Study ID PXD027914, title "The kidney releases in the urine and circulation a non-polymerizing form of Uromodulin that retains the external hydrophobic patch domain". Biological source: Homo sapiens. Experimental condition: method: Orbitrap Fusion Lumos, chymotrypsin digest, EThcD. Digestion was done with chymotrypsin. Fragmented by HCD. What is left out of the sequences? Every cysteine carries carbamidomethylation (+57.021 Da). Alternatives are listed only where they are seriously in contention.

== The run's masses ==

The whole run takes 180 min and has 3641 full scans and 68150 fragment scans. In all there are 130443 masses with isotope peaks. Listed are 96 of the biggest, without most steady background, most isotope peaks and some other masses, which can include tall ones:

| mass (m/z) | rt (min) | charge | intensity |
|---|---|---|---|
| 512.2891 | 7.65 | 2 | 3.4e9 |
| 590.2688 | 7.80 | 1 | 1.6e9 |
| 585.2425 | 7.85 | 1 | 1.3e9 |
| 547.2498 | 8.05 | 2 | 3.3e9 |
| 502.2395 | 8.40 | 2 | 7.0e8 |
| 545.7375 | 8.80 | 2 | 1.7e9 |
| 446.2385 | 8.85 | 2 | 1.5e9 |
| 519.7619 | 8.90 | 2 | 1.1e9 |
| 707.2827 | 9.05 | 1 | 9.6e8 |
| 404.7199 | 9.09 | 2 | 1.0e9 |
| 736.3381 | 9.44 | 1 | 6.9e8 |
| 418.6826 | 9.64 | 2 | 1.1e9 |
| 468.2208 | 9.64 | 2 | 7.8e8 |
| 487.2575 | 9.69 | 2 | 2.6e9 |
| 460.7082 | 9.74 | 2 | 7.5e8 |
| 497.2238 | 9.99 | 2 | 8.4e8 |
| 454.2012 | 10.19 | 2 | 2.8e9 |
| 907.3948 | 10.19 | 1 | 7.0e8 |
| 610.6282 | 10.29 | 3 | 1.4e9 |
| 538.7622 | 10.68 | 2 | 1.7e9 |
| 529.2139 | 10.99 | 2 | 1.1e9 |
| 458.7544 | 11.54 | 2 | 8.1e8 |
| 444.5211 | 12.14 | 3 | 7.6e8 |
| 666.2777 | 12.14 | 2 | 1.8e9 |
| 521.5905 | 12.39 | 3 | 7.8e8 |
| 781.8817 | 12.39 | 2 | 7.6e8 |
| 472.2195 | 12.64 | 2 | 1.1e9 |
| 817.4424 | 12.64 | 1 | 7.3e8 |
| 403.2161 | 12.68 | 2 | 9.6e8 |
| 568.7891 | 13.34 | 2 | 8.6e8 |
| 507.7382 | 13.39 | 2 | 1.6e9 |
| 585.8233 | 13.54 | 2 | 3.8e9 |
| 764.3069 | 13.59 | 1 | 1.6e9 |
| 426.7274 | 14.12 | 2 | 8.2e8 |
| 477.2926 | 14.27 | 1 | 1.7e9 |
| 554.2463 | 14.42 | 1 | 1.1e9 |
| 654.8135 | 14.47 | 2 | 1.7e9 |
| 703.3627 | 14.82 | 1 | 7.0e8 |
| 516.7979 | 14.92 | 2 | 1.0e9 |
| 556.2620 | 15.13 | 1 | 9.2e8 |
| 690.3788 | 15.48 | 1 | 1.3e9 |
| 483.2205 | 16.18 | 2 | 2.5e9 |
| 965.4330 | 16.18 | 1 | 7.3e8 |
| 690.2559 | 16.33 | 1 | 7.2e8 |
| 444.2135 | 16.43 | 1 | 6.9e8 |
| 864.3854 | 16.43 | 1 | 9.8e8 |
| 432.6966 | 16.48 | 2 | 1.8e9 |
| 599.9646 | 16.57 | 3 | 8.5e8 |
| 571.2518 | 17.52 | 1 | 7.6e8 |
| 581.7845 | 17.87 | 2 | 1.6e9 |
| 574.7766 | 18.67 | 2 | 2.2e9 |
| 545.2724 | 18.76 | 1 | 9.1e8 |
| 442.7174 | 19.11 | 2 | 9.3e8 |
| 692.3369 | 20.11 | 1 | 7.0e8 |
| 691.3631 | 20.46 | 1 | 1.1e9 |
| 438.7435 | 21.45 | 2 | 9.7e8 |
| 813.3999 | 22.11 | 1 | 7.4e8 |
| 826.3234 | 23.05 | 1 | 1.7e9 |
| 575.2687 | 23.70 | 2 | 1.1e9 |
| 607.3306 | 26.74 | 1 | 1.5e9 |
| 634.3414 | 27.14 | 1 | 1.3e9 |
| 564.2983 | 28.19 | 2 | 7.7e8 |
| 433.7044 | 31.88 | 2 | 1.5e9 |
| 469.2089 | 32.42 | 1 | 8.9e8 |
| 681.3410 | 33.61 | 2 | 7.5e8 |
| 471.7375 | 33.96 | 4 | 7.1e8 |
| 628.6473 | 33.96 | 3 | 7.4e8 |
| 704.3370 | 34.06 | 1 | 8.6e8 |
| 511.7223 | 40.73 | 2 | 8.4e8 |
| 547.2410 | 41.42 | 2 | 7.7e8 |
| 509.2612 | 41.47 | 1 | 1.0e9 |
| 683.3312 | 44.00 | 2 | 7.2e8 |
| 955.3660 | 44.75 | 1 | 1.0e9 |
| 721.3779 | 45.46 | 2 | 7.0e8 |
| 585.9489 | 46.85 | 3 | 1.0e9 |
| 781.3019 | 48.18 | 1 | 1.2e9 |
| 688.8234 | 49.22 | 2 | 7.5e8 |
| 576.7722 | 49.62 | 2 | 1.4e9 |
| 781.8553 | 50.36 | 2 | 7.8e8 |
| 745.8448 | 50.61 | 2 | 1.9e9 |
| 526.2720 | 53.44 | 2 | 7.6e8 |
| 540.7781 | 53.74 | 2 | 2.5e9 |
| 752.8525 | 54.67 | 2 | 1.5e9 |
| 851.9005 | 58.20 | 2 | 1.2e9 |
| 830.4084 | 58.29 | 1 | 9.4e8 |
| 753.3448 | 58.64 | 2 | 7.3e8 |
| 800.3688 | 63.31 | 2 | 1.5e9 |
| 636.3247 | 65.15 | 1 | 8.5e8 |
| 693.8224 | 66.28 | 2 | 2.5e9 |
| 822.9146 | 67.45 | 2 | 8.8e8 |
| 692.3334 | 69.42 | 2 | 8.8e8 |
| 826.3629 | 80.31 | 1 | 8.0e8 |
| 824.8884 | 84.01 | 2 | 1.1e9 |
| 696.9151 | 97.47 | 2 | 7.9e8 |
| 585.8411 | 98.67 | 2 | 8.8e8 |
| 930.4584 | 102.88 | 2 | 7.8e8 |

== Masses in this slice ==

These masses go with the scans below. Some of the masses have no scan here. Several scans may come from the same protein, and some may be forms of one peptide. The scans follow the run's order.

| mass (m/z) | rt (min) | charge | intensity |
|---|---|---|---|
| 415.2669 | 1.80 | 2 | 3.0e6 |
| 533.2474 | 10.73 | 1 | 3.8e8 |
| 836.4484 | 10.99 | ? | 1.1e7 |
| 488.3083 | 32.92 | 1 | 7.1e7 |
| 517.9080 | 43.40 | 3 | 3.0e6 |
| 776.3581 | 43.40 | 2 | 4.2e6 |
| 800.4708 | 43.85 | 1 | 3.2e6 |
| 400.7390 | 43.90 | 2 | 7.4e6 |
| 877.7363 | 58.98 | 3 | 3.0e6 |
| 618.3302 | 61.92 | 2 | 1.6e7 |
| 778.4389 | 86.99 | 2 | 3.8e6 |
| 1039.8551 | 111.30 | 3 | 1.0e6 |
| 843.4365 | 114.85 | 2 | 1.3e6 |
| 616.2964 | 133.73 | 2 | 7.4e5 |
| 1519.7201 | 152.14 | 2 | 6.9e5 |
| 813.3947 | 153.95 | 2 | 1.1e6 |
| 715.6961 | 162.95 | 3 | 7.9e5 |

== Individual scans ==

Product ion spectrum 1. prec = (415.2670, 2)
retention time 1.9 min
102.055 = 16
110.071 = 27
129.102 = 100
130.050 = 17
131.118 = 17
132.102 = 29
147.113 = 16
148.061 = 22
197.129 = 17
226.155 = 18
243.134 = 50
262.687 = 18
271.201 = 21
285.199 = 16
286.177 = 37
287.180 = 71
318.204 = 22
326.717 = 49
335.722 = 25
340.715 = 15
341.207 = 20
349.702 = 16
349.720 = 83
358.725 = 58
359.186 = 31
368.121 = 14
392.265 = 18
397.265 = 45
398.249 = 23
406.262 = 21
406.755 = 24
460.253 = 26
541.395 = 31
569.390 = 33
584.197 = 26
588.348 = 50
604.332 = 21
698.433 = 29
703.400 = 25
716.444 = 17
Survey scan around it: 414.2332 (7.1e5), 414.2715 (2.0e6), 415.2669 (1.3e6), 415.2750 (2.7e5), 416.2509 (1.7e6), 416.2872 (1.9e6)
Fragment assignments: y1 +L 132.102; b5 569.390; b6 +E 698.433; b6^2 349.720; y2-H2O 243.134; b6-H2O^2 340.715; b6-NH3^2 341.207; a5 541.395; precursor-H2O^2 406.262; precursor-NH3^2 406.755; immonium E 102.055
Top hit: KRKGVEL
Certainty: 90%

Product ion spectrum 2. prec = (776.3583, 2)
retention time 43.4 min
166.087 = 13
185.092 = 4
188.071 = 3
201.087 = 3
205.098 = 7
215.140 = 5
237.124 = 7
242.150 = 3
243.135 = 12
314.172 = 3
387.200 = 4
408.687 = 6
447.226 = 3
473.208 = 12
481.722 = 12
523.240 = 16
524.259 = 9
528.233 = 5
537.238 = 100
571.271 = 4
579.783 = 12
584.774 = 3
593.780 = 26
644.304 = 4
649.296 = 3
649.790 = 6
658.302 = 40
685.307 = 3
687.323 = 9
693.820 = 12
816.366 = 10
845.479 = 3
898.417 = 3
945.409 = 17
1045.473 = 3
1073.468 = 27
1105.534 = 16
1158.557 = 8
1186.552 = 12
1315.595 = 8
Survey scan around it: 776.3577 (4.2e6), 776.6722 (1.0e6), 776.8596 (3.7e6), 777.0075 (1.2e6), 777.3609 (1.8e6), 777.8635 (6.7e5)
Fragment assignments: y1 +F 166.087; y2 +A 237.124; b3 +RTE 387.200; b4 +H 524.259; b5 +Y 687.323; b6 +E 816.366; b6^2 408.687; b7 +E 945.409; b7^2 473.208; b8 +Q 1073.468; b8^2 537.238; b9 +I 1186.552; b9^2 593.780; b10 +E 1315.595; b10^2 658.302; b11^2 +A 693.820; b8-H2O^2 528.233; b9-H2O^2 584.774; b10-H2O^2 649.296; b10-NH3^2 649.790; b11-NH3^2 685.307; a8 1045.473; a9 1158.557; int. EA 201.087; int. IE-CO 215.140; int. QI 242.150; int. IE 243.135; int. IEA 314.172
Top hit: RTEHYEEQIEAF
Certainty: 99%

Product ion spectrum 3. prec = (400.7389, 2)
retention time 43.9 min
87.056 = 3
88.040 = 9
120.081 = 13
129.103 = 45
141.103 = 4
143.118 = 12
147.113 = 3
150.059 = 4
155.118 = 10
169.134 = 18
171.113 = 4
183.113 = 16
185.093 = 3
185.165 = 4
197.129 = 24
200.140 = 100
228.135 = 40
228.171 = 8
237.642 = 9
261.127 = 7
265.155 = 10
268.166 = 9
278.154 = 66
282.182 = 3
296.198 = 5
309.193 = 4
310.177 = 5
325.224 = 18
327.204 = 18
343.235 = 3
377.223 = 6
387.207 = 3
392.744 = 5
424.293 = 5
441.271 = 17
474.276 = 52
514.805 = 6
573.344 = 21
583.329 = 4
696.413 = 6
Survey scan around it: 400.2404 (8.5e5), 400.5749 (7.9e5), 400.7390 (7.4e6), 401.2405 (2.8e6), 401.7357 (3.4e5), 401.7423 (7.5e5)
Fragment assignments: y1 +M 150.059; y2 +K 278.154; y3 +V 377.223; y4 +P 474.276; y4^2 237.642; y5 +V 573.344; b2 +NL 228.135; b3 +V 327.204; y2-NH3 261.127; b3-H2O 309.193; b3-NH3 310.177; a1 87.056; a2 200.140; int. VP-CO 169.134; int. VP 197.129; int. VK 228.171; int. VPV 296.198; int. PVK 325.224; int. VPVK 424.293
Top hit: NLVPVKM
Certainty: 99%

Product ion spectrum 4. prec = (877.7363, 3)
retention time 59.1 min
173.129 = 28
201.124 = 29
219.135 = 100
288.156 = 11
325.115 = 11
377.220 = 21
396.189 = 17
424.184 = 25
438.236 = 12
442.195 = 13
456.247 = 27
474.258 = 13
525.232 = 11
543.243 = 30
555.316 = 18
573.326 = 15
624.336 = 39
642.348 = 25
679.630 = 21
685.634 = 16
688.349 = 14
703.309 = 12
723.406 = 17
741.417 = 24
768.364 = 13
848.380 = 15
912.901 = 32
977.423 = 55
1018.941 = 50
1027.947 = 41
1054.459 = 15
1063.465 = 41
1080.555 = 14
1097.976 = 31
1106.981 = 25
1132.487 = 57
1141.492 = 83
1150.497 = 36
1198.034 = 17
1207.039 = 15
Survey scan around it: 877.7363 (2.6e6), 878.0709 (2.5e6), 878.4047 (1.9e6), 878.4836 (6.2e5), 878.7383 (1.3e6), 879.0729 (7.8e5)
Fragment assignments: y2 +SL 219.135; b3 +KFT 377.220; b12^2 688.349; b13^2 +C 768.364; b14^2 +C 848.380; b15^2 +E 912.901; b16^2 +E 977.423; b17^2 +T 1027.947; b18^2 +A 1063.465; b19^2 +S 1106.981; b20^2 +S 1150.497; b21^2 +I 1207.039; y2-H2O 201.124; b17-H2O^2 1018.941; b18-H2O^2 1054.459; b19-H2O^2 1097.976; b20-H2O^2 1141.492; b21-H2O^2 1198.034; int. SSI 288.156; int. PTETN 543.243
Top hit: KFTPTETNKAEQCCEETASSISL
Certainty: 99%

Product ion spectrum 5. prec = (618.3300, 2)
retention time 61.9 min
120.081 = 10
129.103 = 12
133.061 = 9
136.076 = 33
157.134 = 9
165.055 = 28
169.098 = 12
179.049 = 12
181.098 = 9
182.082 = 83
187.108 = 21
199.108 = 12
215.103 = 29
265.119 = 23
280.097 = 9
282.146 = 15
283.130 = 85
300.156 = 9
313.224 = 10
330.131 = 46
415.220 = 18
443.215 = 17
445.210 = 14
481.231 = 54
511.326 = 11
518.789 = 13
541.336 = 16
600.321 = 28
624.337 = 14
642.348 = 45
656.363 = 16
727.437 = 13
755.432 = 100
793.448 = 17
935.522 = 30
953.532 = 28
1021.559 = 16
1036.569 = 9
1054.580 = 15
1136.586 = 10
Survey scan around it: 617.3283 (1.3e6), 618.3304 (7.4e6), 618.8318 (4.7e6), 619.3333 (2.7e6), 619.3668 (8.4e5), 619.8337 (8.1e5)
Fragment assignments: y1 +Y 182.082; y2 +T 283.130; y4 +PT 481.231; y7 +KAL 793.448; y9 +DI 1021.559; y10 +D 1136.586; b2 +VD 215.103; b3 +D 330.131; b4 +I 443.215; b6 +KA 642.348; b7 +L 755.432; b9 +PT 953.532; b10 +T 1054.580; y2-H2O 265.119; b6-H2O 624.337; b9-H2O 935.522; b10-H2O 1036.569; b10-H2O^2 518.789; a2 187.108; a4 415.220; a7 727.437; int. PT-H2O 181.098; int. PT 199.108; int. PTT-H2O 282.146; int. PTT 300.156; int. IKA 313.224; immonium Y 136.076
Top hit: VDDIKALPTTY
Certainty: 99%

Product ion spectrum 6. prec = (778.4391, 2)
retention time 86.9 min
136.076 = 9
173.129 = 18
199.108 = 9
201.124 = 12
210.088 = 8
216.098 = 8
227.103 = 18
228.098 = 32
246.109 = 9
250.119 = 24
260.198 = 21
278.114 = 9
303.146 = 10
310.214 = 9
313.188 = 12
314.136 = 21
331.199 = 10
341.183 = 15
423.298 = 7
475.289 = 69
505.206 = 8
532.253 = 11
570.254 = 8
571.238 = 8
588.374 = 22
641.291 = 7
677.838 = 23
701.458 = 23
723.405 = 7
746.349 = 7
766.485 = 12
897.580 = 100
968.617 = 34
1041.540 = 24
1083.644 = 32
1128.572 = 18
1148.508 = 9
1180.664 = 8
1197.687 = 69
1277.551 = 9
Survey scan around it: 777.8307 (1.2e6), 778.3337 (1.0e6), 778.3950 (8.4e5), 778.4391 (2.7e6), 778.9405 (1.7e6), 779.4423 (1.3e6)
Fragment assignments: y2 +KL 260.198; y4 +SQ 475.289; y5 +I 588.374; y6 +L 701.458; y8 +PV 897.580; y9 +A 968.617; y10 +D 1083.644; y11 +N 1197.687; b3 +ASS 246.109; y11-NH3 1180.664; b3-H2O 228.098; b4-H2O 341.183; b6-H2O 570.254; b6-NH3 571.238; b7-H2O 641.291; int. SI-CO 173.129; int. SI 201.124; int. SQ 216.098; int. PVL 310.214; int. PVLI 423.298
Top hit: ASSINDAPVLISQKL
Certainty: 99%

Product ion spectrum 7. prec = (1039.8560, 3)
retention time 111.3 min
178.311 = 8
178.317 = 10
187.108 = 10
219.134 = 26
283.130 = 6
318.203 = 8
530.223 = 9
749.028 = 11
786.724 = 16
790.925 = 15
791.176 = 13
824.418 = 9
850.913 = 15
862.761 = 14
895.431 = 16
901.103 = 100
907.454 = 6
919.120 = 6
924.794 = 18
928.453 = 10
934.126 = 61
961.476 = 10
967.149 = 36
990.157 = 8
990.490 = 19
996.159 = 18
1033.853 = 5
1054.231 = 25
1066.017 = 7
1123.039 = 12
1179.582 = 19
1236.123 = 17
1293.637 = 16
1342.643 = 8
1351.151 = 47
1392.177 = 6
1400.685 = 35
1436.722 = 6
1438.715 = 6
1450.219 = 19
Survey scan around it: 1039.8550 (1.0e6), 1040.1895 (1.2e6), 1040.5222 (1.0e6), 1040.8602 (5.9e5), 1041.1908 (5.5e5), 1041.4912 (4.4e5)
Fragment assignments: y2 +SL 219.134; y3 +V 318.203; b15^2 850.913; b16^2 +I 907.454; b19^2 +TSE 1066.017; b20^2 +N 1123.039; b21^2 +L 1179.582; b22^2 +I 1236.123; b23^2 +D 1293.637; b24^2 +D 1351.151; b25^2 +V 1400.685; b26^2 +V 1450.219; b24-NH3^2 1342.643; b25-NH3^2 1392.177; precursor-H2O^3 1033.853
Top hit: NKDDCVKRGEGRAVN[Deamidated]ITSENLIDDVVSL
Certainty: 60%
Alternative assignments: N[Deamidated]KDDCVKRGEGRAVNITSENLIDDVVSL (10%)
Localization is not certain.

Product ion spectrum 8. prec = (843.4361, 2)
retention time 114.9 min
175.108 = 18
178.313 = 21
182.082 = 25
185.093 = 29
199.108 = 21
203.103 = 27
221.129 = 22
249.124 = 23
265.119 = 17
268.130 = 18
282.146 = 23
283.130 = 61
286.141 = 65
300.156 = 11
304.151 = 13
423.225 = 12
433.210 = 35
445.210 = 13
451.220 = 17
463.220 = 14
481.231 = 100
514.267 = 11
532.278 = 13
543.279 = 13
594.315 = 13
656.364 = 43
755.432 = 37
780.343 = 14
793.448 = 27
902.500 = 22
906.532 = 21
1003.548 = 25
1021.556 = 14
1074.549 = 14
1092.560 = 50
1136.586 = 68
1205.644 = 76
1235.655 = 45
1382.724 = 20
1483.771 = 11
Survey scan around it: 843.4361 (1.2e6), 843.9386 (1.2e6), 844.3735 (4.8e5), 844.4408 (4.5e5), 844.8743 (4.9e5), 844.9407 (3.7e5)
Relative to scan 5, this peptide measures about 450.21 Da heavier. Recurring here: that scan's y1, y2, y4, y7, y9 and y10. Shifted by that mass: scan 5's b3 to 780.343 (b7 here), b6 to 1092.560 (b10 here), b7 to 1205.644 (b11 here).
Fragment assignments: y1 +Y 182.082; y2 +T 283.130; y4 +PT 481.231; y5 +L 594.315; y7 +KA 793.448; y8 +I 906.532; y9 +D 1021.556; y10 +D 1136.586; y11 +V 1235.655; y12 +F 1382.724; y13 +T 1483.771; b2 +TT 203.103; b3 +T 304.151; b4 +F 451.220; b7 +VDD 780.343; b10 +IKA 1092.560; b11 +L 1205.644; y2-H2O 265.119; y4-H2O 463.220; y9-H2O 1003.548; b2-H2O 185.093; b3-H2O 286.141; b4-H2O 433.210; b5-H2O 532.278; b10-H2O 1074.549; a2 175.108; a4 423.225; int. PT 199.108; int. TF-CO 221.129; int. TF 249.124; int. PTT-H2O 282.146; int. PTT 300.156
Top hit: TTTFVDDIKALPTTY
Certainty: 99%

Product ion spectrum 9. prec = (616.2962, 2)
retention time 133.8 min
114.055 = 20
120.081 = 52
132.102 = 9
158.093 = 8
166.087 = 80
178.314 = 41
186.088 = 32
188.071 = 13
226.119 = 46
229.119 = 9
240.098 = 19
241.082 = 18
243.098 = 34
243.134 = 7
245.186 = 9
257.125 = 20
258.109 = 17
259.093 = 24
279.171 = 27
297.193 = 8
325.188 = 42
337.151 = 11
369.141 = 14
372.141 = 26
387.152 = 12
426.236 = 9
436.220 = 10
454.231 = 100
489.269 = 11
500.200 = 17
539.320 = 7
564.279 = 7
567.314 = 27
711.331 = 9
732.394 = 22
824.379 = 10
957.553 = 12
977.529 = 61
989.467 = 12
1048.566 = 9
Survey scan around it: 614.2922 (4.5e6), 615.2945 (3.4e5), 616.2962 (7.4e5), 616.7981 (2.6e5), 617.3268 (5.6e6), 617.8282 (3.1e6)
Fragment assignments: y1 +F 166.087; y2 +L 279.171; y6 732.394; b1 +[Acetyl]-A 114.055; b2 +E 243.098; b3 +E 372.141; b4 +Q 500.200; b7 +PQV 824.379; y4-H2O 489.269; int. PQV 325.188; int. EEQ-H2O 369.141; int. EEQ 387.152; int. PQVE 454.231; int. PQVEL 567.314; immonium F 120.081
Top hit: [Acetyl]-AEEQPQVELF
Certainty: 99%

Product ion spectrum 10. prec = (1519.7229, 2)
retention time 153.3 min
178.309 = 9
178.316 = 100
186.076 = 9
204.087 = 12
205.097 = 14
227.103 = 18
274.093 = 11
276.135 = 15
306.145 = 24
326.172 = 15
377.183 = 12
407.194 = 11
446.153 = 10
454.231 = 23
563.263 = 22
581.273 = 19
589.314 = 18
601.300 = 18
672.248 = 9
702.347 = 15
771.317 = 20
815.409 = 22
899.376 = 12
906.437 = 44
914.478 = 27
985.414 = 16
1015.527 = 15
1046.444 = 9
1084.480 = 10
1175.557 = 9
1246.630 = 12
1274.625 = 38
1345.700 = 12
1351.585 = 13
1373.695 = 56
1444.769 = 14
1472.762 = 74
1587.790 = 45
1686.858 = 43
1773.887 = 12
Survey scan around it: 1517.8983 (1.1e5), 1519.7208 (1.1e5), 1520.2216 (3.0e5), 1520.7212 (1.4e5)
Fragment assignments: no ion series assigned
Top hit: none found
Part of the spectrum fits: MISRTPEVTCVVVDVSQDDPEVQFTW, charge 2, m/z 1519.22; its peaks: y1 205.097; y2 306.145; y4 581.273; b5 589.314; b7 815.409; y7 906.437; b8 914.478; b9 1015.527; b10 1175.557; b11 1274.625; y11 1351.585; b12 1373.695; b13 1472.762; b14 1587.790; b15 1686.858; b16 1773.887

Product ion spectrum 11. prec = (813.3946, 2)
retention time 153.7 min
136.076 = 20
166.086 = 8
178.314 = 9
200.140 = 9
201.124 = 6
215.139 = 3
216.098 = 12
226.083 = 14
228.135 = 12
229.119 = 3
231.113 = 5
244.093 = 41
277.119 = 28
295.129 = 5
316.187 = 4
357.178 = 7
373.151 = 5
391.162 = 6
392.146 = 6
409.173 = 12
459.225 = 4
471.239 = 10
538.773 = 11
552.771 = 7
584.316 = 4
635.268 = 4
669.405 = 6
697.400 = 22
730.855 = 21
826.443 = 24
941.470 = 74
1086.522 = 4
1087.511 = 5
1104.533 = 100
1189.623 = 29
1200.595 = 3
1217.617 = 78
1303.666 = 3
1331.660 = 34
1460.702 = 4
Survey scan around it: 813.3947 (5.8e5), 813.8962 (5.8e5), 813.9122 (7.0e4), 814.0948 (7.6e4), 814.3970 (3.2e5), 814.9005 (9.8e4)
Fragment assignments: y1 +F 166.086; y2 +E 295.129; y3 +N 409.173; b2 +NL 228.135; b3 +E 357.178; b5 +RA 584.316; b6 +I 697.400; b7 +E 826.443; b8 +D 941.470; b8^2 471.239; b9 +Y 1104.533; b9^2 552.771; b10 +I 1217.617; b11 +N 1331.660; b12 +E 1460.702; b12^2 730.855; y2-H2O 277.119; y3-H2O 391.162; y3-NH3 392.146; b9-H2O 1086.522; b9-NH3 1087.511; b10-NH3 1200.595; a2 200.140; a6 669.405; a10 1189.623; a11 1303.666; int. NE-CO 216.098; int. NE-H2O 226.083; int. NE 244.093; immonium Y 136.076
Top hit: NLERAIEDYINEF
Certainty: 99%

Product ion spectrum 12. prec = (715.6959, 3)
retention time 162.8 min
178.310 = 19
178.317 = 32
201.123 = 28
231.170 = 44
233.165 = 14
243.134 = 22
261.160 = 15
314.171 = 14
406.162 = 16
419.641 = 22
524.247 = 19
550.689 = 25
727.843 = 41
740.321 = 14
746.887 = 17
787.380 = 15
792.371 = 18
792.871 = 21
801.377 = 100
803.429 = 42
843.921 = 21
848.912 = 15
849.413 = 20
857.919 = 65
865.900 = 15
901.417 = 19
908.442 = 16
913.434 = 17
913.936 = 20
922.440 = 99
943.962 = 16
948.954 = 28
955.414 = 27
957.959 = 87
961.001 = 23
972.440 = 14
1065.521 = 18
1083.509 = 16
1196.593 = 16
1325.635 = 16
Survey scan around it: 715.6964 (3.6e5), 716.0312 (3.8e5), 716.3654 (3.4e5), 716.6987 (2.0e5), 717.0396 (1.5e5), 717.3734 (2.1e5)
Fragment assignments: y2 +VL 231.170; b5 524.247; b7 +TD 740.321; b9 +TN 955.414; b10 +K 1083.509; b11 +I 1196.593; b12 +E 1325.635; b13^2 +E 727.843; b14^2 +F 801.377; b15^2 +L 857.919; b16^2 +E 922.440; b17^2 +A 957.959; b14-H2O^2 792.371; b14-NH3^2 792.871; b15-H2O^2 848.912; b15-NH3^2 849.413; b16-H2O^2 913.434; b16-NH3^2 913.936; b17-H2O^2 948.954; int. FL-CO 233.165; int. IE 243.134; int. FL 261.160; int. LEA 314.171; int. EEF 406.162
Top hit: GTEVHTDTNKIEEFLEAVL
Certainty: 99%

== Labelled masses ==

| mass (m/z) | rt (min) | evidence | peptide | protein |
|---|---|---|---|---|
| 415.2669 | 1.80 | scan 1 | KRKGVEL | C9 |
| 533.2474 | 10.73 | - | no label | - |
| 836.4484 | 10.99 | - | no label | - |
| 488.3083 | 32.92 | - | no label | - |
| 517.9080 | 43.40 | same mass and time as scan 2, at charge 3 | RTEHYEEQIEAF | C9 |
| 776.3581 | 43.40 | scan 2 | RTEHYEEQIEAF | C9 |
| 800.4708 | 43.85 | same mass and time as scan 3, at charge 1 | NLVPVKM | C9 |
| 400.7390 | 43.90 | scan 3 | NLVPVKM | C9 |
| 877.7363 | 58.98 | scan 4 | KFTPTETNKAEQCCEETASSISL | C9 |
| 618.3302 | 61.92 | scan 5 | VDDIKALPTTY | C9 |
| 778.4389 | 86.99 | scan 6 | ASSINDAPVLISQKL | C9 |
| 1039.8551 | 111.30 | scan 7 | NKDDCVKRGEGRAVN[Deamidated]ITSENLIDDVVSL (uncertain) | C9, if the peptide is right |
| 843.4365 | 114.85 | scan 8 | TTTFVDDIKALPTTY | C9 |
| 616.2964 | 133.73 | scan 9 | [Acetyl]-AEEQPQVELF | CLIC1 |
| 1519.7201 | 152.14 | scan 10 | no label | - |
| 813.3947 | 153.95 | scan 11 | NLERAIEDYINEF | C9 |
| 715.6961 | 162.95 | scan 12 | GTEVHTDTNKIEEFLEAVL | CLIC1 |

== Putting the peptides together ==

- Scans 1, 2, 3, 4, 5, 6, 8 and 11: 8 peptides of Complement component C9 (C9, P02748). These scans cover residues 213-224, 242-264, 316-330, 368-374, 459-473, 478-484 and 493-505 of its 559 residues. Scan 7 may belong here too.
- Scans 9 and 12: 2 peptides of Chloride intracellular channel protein 1 (CLIC1, O00299). These scans cover residues 2-11 and 70-88 of its 241 residues.